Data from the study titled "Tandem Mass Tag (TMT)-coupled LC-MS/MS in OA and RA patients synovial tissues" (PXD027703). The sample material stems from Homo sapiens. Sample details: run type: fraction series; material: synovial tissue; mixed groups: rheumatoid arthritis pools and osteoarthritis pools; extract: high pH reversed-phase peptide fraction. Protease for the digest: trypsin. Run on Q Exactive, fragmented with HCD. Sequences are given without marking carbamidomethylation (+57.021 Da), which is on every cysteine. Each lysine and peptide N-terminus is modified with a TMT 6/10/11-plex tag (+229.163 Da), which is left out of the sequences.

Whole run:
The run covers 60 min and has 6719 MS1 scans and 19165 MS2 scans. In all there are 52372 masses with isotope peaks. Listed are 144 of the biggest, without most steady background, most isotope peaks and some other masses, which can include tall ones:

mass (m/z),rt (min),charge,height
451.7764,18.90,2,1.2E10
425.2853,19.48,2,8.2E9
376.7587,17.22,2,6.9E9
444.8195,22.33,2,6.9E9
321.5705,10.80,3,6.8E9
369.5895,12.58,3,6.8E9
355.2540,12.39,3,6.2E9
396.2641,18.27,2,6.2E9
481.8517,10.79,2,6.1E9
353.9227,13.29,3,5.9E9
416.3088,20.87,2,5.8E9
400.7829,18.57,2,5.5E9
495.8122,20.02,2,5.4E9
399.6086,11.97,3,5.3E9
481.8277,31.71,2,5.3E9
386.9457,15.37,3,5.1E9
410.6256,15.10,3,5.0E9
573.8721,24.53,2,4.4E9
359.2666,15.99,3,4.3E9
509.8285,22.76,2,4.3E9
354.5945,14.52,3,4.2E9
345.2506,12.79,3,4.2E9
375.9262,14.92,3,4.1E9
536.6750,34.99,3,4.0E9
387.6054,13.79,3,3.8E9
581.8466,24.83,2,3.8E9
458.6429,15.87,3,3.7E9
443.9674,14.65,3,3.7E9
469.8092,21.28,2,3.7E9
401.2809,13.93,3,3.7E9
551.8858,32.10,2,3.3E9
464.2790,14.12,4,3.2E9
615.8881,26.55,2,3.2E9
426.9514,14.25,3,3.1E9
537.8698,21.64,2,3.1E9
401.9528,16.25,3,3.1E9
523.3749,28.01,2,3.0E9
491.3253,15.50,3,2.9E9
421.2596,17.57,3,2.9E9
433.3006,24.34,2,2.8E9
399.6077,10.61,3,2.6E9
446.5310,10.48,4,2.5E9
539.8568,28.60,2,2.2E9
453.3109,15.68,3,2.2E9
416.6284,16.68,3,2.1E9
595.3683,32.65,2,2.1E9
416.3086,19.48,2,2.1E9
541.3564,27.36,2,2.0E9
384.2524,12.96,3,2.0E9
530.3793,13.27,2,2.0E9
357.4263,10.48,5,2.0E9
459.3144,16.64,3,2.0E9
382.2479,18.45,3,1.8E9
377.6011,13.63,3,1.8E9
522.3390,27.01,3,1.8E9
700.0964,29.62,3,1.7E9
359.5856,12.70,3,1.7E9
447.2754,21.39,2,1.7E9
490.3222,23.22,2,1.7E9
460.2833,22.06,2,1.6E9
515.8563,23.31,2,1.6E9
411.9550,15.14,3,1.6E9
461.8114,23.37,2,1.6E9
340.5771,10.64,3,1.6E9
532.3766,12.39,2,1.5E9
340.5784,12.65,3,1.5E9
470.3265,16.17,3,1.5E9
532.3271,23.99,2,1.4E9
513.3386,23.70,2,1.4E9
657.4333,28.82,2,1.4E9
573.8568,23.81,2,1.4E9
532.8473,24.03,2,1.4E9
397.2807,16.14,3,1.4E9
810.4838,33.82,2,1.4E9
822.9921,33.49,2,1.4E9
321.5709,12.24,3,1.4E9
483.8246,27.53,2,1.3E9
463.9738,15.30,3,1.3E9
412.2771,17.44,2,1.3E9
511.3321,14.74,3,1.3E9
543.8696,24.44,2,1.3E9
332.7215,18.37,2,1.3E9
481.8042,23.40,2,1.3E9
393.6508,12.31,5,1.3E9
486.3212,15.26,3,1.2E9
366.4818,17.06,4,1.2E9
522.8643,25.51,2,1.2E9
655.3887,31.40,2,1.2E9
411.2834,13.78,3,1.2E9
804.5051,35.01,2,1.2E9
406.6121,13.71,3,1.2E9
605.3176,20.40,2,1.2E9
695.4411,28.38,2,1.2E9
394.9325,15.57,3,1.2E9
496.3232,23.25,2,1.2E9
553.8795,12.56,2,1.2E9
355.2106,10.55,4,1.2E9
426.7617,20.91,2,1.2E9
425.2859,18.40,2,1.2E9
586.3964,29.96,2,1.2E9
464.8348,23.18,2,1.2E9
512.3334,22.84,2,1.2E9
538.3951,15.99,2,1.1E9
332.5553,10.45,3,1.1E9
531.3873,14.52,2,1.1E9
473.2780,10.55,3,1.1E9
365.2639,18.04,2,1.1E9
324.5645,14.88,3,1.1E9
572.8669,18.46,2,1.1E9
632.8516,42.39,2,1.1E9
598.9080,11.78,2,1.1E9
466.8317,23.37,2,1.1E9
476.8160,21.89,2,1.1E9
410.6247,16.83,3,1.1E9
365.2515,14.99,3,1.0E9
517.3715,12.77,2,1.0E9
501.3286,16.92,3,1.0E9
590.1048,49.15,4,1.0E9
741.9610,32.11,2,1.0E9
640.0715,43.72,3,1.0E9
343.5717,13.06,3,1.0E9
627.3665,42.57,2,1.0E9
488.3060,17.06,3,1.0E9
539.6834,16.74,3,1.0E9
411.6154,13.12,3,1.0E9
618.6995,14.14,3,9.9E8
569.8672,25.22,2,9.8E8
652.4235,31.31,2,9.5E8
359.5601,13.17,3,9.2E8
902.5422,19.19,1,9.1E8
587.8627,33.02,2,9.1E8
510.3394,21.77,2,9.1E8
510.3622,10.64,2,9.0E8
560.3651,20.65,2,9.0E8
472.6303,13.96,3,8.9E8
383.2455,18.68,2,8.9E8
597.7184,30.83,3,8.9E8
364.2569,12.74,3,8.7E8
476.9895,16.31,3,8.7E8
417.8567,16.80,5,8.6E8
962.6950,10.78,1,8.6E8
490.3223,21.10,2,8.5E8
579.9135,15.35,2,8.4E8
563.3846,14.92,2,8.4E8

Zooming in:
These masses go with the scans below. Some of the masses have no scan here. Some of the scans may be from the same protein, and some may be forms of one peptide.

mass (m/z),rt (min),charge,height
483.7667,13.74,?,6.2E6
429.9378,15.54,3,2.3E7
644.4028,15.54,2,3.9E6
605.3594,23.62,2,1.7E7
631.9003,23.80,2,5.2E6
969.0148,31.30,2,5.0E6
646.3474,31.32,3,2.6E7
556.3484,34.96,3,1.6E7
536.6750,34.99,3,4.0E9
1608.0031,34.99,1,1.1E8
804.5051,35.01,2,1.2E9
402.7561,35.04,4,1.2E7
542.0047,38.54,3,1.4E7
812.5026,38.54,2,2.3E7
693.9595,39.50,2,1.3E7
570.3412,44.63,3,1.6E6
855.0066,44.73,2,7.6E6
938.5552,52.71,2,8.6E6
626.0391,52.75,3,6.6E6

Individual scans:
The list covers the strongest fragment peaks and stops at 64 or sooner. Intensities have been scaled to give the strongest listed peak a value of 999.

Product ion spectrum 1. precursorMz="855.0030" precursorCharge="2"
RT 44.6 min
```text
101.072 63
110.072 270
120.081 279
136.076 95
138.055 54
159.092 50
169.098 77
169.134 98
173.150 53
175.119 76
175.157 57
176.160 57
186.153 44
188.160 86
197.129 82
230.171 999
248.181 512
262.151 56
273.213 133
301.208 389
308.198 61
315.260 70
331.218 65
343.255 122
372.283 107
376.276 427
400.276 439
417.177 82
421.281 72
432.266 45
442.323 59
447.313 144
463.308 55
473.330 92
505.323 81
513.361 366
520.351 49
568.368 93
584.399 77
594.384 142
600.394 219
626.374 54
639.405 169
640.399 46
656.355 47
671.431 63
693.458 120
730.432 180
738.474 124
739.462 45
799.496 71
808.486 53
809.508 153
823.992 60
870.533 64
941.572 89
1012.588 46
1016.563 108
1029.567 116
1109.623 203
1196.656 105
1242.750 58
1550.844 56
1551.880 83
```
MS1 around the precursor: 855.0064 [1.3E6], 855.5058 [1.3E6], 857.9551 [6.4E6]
Peaks accounted for:
Imm-F: 120.08
whole tag: 230.17
a1: 273.21
b1: 301.21
a2: 372.28
y1: 376.28
b2: 400.28
PGFD internal: 417.18
y2: 447.31
b3: 513.36
y3: 594.38
b4: 600.39
y4: 693.46
y5: 808.49
b8: 1016.56
y8: 1109.62
y9: 1196.66
Leading candidate: AVISPGFDVFAK
Confidence in the match: 90%
From: Complement C2 (C2, P06681)

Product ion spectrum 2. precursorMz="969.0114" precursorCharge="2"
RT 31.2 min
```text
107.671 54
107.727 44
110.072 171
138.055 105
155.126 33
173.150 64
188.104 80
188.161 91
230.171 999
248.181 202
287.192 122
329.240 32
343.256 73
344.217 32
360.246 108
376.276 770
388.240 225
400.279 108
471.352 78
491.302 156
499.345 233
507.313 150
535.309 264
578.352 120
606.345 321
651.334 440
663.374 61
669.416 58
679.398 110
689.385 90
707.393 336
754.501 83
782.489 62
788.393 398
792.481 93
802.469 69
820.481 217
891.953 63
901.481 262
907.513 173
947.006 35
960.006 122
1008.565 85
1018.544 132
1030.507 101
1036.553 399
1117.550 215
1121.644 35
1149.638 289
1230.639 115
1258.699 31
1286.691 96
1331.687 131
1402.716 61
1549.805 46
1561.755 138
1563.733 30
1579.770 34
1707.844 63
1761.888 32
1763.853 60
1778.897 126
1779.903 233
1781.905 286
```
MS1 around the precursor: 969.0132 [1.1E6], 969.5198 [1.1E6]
Peaks accounted for:
Imm-H: 110.07
whole tag: 230.17
b1: 287.19
a2: 360.25
y1: 376.28
b2: 388.24
y2: 491.30
a3: 507.31
b3: 535.31
a4: 578.35
b4: 606.35
y3: 651.33
a5: 679.40
b5-H2O: 689.39
b5: 707.39
y4: 788.39
a6: 792.48
b6-H2O: 802.47
b6: 820.48
y5: 901.48
b7: 907.51
precursor-H2O 2+: 960.01
a8: 1008.57
b8-H2O: 1018.54
b8: 1036.55
y7: 1117.55
a9: 1121.64
b9: 1149.64
y8: 1230.64
a10: 1258.70
b10: 1286.69
y9: 1331.69
y10: 1402.72
y11: 1549.81
b12: 1561.76
Leading candidate: GTFATLSELHCDK
Confidence in the match: 99%
From: Hemoglobin subunit beta (HBB, P68871) (or a close relative)

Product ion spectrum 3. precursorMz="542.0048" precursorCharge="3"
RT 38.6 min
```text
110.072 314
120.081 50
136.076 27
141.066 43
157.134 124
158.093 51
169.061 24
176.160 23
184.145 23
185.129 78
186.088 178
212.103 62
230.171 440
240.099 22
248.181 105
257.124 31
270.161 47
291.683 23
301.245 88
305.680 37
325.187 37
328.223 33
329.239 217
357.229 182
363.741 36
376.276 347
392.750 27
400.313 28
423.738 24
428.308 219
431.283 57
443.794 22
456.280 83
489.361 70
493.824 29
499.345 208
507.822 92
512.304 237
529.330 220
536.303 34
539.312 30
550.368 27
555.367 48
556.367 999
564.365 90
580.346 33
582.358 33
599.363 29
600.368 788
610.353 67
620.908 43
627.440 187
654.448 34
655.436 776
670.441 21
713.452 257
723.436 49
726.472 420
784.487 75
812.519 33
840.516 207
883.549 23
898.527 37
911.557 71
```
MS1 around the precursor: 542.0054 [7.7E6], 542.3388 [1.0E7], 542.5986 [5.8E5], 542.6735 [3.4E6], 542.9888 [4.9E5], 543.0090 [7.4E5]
Peaks accounted for:
Imm-H: 110.07
AL-CO internal: 157.13
AN-CO internal: 158.09
AL internal: 185.13
AN internal: 186.09
whole tag: 230.17
ANA internal: 257.12
a1: 301.25
b1: 329.24
y4 2+: 357.23
y1: 376.28
y5 2+: 392.75
a2: 400.31
b2: 428.31
b3: 499.35
y2-NH3: 512.30
y2: 529.33
b4: 556.37
y3-H2O: 582.36
y3: 600.37
a5: 627.44
b5: 655.44
y4: 713.45
b6: 726.47
y5: 784.49
a7: 812.52
b7: 840.52
y6: 898.53
b8: 911.56
Leading candidate: VVAGVANALAH(ox)K
Confidence in the match: 90%
From: Hemoglobin subunit beta (HBB, P68871) (or a close relative)

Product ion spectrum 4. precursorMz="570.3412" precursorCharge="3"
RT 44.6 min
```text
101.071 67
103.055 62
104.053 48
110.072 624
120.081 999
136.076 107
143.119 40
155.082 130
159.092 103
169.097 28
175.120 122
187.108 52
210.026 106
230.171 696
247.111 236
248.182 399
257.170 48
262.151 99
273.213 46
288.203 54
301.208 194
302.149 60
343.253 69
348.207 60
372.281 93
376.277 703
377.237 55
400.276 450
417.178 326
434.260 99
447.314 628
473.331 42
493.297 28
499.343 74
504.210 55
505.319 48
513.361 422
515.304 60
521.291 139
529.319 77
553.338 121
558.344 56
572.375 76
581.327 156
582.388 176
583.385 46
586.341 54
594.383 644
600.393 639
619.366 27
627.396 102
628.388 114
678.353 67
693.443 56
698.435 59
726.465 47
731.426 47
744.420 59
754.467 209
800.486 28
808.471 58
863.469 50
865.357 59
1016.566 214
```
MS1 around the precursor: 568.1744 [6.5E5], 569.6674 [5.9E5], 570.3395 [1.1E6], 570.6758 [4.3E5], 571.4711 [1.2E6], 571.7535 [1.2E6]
The same neutral mass as scan 1, in a different charge state and at about the same time. Recurring here: that scan's b2, b3, b4, b8, y1, y2, y3 and y5.
Peaks accounted for:
Imm-F: 120.08
PG internal: 155.08
whole tag: 230.17
a1: 273.21
b1: 301.21
PGF internal: 302.15
a2: 372.28
y1: 376.28
b2: 400.28
PGFD internal: 417.18
y2: 447.31
b3: 513.36
b4-H2O: 582.39
y3: 594.38
b4: 600.39
b6: 754.47
y5: 808.47
b8: 1016.57
Leading candidate: AVISPGFDVFAK
Confidence in the match: 99%
From: Complement C2 (C2, P06681)

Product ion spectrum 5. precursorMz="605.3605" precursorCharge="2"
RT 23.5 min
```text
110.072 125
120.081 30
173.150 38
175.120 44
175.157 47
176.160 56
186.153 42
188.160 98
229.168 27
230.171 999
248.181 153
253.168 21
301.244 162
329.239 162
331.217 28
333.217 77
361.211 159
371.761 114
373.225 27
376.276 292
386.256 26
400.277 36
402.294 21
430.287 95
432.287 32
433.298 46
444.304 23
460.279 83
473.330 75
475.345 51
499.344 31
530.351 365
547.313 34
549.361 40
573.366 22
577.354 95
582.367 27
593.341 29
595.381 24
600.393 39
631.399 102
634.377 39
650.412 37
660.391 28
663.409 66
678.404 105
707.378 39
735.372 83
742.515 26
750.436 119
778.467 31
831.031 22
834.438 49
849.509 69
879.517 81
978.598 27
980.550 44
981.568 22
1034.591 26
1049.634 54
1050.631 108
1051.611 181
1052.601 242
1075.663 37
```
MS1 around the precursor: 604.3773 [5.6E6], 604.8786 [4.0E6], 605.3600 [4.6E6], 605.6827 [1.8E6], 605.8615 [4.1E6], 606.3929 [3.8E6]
Peaks accounted for:
whole tag: 230.17
a1: 333.22
b1: 361.21
y1: 376.28
a2: 432.29
b2: 460.28
y2: 475.35
b3: 547.31
y4: 663.41
a5: 707.38
b5: 735.37
y5: 750.44
b6: 834.44
y6: 849.51
Leading candidate: MVSGMVK
Confidence in the match: 98%
From: Lysine--tRNA ligase (KARS1, Q15046)

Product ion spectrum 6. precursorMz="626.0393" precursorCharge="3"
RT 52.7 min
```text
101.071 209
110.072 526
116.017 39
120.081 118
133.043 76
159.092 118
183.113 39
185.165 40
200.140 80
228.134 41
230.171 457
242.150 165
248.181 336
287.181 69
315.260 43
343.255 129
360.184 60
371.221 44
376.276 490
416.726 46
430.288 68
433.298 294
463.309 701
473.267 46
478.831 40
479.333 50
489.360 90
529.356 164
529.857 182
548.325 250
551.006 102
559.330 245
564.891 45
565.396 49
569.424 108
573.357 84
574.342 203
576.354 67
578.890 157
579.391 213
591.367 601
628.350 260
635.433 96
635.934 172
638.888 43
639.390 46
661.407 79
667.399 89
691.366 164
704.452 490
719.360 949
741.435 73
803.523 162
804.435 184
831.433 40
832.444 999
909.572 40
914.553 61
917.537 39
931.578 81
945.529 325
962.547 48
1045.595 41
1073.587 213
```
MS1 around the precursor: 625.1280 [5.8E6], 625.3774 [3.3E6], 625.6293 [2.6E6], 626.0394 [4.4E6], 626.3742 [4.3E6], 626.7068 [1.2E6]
Peaks accounted for:
Imm-Q: 101.07
Imm-C(cam): 133.04
QV-CO internal: 200.14
QV internal: 228.13
whole tag: 230.17
IQ internal: 242.15
y3-H2O 2+: 287.18
a1: 315.26
b1: 343.26
y1: 376.28
b2: 430.29
y2: 463.31
b3: 559.33
y3-H2O: 573.36
y3-NH3: 574.34
y3: 591.37
a4: 691.37
y4: 704.45
b4: 719.36
y5: 803.52
b5: 832.44
y6-NH3: 914.55
a6: 917.54
y6: 931.58
b6: 945.53
a7: 1045.60
b7: 1073.59
Leading candidate: ISECIIQVLQSK
Confidence in the match: 99%
From: Myoglobin (MB, P02144)

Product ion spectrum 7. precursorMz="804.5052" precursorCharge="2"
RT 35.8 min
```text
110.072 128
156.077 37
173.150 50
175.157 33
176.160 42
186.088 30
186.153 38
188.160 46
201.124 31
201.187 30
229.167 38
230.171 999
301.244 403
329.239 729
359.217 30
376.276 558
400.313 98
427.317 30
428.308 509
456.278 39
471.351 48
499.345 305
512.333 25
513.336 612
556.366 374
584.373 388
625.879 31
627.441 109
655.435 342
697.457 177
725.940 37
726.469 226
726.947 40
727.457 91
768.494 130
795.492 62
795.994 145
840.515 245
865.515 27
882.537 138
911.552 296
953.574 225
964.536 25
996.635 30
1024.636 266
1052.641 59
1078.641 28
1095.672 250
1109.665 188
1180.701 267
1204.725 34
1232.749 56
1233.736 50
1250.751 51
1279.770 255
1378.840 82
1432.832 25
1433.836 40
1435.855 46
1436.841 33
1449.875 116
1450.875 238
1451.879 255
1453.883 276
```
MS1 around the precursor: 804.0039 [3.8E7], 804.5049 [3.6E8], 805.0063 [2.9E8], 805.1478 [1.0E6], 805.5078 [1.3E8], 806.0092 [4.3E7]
Relative to scan 3, this peptide measures about 16.00 Da lighter. The peaks in common include that scan's b2, b3, b4, b5, b6, b7, b8 and y1. Shifted by that mass: scan 3's y2 to 513.34, y3 to 584.37, y4 to 697.46, y5 to 768.49, y6 to 882.54.
Peaks accounted for:
Imm-H: 110.07
AN internal: 186.09
whole tag: 230.17
a1: 301.24
b1: 329.24
y1: 376.28
a2: 400.31
b2: 428.31
a3: 471.35
b3: 499.35
y2: 513.34
b4: 556.37
y3: 584.37
a5: 627.44
b5: 655.44
y4: 697.46
b6: 726.47
y5: 768.49
precursor-H2O 2+: 795.49
precursor-NH3 2+: 795.99
b7: 840.52
y6-NH3: 865.52
y6: 882.54
b8: 911.55
y7: 953.57
b9: 1024.64
y8: 1052.64
b10-NH3: 1078.64
b10: 1095.67
y9: 1109.67
y10: 1180.70
y11: 1279.77
Leading candidate: VVAGVANALAHK
Confidence in the match: 99%
From: Hemoglobin subunit beta (HBB, P68871) (or a close relative)

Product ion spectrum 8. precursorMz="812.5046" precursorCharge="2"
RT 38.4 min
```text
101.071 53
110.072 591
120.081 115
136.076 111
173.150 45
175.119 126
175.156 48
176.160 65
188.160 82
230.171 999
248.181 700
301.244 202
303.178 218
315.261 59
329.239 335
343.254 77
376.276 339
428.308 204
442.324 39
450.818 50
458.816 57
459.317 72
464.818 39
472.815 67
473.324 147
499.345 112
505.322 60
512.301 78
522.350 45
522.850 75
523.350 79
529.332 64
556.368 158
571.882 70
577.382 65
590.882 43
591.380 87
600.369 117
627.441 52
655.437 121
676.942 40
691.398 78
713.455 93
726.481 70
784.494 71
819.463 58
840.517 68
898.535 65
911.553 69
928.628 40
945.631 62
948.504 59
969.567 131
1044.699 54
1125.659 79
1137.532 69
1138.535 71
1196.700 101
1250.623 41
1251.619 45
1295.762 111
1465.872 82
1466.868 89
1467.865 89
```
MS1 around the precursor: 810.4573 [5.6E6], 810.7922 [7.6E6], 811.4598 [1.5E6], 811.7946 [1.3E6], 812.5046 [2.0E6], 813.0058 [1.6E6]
Same neutral mass as scan 3, in a different charge state and at about the same time. Shared peaks include scan 3's b7, b8, y1, y2, y3, y4, y5 and y6.
Peaks accounted for:
Imm-H: 110.07
whole tag: 230.17
a1: 301.24
b1: 329.24
y1: 376.28
b2: 428.31
b3: 499.35
y2-NH3: 512.30
y2: 529.33
b4: 556.37
y3: 600.37
a5: 627.44
b5: 655.44
y4: 713.46
b6: 726.48
y5: 784.49
b7: 840.52
y6: 898.54
b8: 911.55
y7: 969.57
y9: 1125.66
y10: 1196.70
y11: 1295.76
Leading candidate: VVAGVANALAH(ox)K
Confidence in the match: 90%
From: Hemoglobin subunit beta (HBB, P68871) (or a close relative)

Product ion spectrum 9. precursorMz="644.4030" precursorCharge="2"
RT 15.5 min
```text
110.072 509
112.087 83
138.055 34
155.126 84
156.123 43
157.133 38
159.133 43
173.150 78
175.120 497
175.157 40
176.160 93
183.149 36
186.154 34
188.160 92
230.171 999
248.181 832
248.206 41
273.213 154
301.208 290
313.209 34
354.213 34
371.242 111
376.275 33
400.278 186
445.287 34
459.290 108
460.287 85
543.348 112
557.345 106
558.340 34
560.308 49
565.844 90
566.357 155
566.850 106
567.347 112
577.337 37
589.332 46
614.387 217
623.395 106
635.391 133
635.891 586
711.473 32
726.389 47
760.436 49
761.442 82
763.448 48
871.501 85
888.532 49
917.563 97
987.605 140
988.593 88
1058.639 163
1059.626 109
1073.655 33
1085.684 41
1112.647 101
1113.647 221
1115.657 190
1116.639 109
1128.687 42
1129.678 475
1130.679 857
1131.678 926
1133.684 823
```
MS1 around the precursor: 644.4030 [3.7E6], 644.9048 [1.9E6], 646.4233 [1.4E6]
Peaks accounted for:
Imm-R-NH3: 112.09
y1: 175.12
whole tag: 230.17
a1: 273.21
b1: 301.21
y3-NH3: 354.21
y3: 371.24
b2: 400.28
b4 2+: 459.29
b6 2+: 557.35
b3: 560.31
precursor-H2O 2+: 635.39
precursor-NH3 2+: 635.89
y4-NH3: 711.47
y5-NH3: 871.50
y5: 888.53
b4: 917.56
y6: 987.61
Leading candidate: AVCKPVR
Confidence in the match: 95%
From: Complement C2 (C2, P06681)

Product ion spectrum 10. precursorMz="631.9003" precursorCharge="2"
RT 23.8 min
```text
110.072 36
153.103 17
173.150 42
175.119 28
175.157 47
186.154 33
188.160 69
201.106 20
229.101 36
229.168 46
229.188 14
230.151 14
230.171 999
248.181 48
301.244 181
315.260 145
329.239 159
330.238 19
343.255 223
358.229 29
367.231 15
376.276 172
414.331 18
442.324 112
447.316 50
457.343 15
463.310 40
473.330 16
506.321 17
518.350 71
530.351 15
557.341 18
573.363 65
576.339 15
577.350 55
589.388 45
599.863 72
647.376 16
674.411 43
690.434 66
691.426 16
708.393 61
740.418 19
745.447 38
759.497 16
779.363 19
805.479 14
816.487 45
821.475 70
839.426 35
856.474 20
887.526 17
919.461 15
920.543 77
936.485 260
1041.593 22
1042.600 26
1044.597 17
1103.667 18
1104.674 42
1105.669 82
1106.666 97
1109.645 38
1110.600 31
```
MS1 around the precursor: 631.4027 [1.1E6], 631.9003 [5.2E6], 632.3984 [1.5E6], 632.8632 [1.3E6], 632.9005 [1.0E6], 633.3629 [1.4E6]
Peaks accounted for:
whole tag: 230.17
a1: 315.26
b1: 343.26
y1: 376.28
a2: 414.33
b2: 442.32
y2: 447.32
y3: 518.35
b3: 573.36
y4: 589.39
b4: 674.41
y5: 690.43
b5: 745.45
b6: 816.49
y6: 821.48
b7: 887.53
y7: 920.54
Leading candidate: IVMTAAAK
Confidence in the match: 99%
From: Aldehyde dehydrogenase family 3 member B1 (ALDH3B1, P43353)

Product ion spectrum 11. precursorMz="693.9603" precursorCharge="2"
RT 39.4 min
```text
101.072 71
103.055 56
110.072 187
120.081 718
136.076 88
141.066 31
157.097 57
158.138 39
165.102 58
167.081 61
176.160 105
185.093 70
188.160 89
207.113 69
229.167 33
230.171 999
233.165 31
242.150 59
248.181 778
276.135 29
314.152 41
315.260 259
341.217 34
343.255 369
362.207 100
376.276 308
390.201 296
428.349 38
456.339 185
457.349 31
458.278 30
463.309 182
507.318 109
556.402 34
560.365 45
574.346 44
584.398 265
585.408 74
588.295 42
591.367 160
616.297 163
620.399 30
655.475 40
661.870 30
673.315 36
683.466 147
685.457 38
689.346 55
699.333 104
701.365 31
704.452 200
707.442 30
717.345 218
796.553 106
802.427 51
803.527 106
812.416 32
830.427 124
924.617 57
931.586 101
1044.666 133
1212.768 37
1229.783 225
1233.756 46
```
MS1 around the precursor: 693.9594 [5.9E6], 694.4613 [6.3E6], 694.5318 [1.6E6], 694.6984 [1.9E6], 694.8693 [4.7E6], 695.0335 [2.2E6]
Relative to scan 6, this peptide measures about 489.19 Da lighter. The peaks in common include scan 6's b1, y1, y2, y3, y4, y5 and y6. Shifted by that mass: scan 6's b6 to 456.34 (b2 here), b7 to 584.40 (b3 here).
Peaks accounted for:
Imm-Q: 101.07
whole tag: 230.17
a1: 315.26
IQV internal: 341.22
b1: 343.26
y1: 376.28
a2: 428.35
b2: 456.34
y2: 463.31
a3: 556.40
y3-NH3: 574.35
b3: 584.40
y3: 591.37
a4: 655.48
b4: 683.47
y4: 704.45
b5: 796.55
y5: 803.53
b6: 924.62
y6: 931.59
y7: 1044.67
Leading candidate: IIQVLQSK
Confidence in the match: 99%
From: Myoglobin (MB, P02144)

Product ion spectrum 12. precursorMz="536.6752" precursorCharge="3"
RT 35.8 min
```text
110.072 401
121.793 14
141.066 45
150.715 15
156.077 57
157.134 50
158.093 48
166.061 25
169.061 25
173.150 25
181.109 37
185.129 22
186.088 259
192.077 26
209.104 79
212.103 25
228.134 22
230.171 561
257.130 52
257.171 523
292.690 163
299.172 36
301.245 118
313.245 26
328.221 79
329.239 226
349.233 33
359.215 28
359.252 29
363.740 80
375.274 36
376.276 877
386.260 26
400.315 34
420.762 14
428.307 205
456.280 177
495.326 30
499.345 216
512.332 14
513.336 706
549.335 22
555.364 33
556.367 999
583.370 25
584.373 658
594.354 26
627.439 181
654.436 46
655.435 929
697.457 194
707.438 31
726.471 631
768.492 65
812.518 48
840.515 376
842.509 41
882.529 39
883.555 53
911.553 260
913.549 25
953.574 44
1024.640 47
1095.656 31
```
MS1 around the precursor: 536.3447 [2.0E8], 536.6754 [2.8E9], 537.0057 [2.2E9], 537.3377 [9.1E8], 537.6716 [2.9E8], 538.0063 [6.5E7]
Same neutral mass as scan 7, in a different charge state and at about the same time. Shared peaks include scan 7's b9, y1, y2, y3, y4, y5, y6 and y7.
Peaks accounted for:
Imm-H: 110.07
AL-CO internal: 157.13
AN-CO internal: 158.09
AH-CO internal: 181.11
AL internal: 185.13
AN internal: 186.09
AH internal: 209.10
VAG internal: 228.13
whole tag: 230.17
y2 2+: 257.17
y3 2+: 292.69
NAL internal: 299.17
a1: 301.25
b1: 329.24
y4 2+: 349.23
y1-NH3: 359.25
y1: 376.28
a2: 400.32
b2: 428.31
y2-H2O: 495.33
b3: 499.35
y2: 513.34
b4: 556.37
y3: 584.37
a5: 627.44
b5: 655.44
y4: 697.46
b6: 726.47
y5: 768.49
a7: 812.52
b7: 840.52
y6: 882.53
a8: 883.56
b8: 911.55
y7: 953.57
b9: 1024.64
Leading candidate: VVAGVANALAHK
Confidence in the match: 99%
From: Hemoglobin subunit beta (HBB, P68871) (or a close relative)

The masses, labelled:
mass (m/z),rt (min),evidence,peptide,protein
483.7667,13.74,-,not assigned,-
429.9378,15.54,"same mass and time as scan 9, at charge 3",AVCKPVR,C2
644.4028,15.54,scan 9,AVCKPVR,C2
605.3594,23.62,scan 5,MVSGMVK,KARS1
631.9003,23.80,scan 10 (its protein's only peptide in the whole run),IVMTAAAK,ALDH3B1 (rests on one peptide)
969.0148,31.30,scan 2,GTFATLSELHCDK,HBB (or a close relative)
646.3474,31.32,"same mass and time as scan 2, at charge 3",GTFATLSELHCDK,HBB (or a close relative)
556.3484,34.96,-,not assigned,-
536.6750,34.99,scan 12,VVAGVANALAHK,HBB (or a close relative)
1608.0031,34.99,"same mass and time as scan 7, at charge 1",VVAGVANALAHK,HBB (or a close relative)
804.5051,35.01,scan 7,VVAGVANALAHK,HBB (or a close relative)
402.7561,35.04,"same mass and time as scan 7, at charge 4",VVAGVANALAHK,HBB (or a close relative)
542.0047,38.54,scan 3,VVAGVANALAH(ox)K,HBB (or a close relative)
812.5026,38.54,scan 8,VVAGVANALAH(ox)K,HBB (or a close relative)
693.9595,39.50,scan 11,IIQVLQSK,MB
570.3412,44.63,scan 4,AVISPGFDVFAK,C2
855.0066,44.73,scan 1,AVISPGFDVFAK,C2
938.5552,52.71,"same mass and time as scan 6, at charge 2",ISECIIQVLQSK,MB
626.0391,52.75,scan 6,ISECIIQVLQSK,MB

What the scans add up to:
- Scans 1, 4 and 9: 2 peptides of Complement C2 (C2, P06681). These scans cover residues 82-88 and 538-549 of its 752 residues.
- Scans 2, 3, 7, 8 and 12: 2 peptides of Hemoglobin subunit beta (HBB, P68871). These scans cover residues 84-96 and 134-145 of its 147 residues. 1 of the peptides could also come from a close relative.
- Scans 6 and 11: 2 peptides of Myoglobin (MB, P02144). These scans cover residues 108-119 of its 154 residues.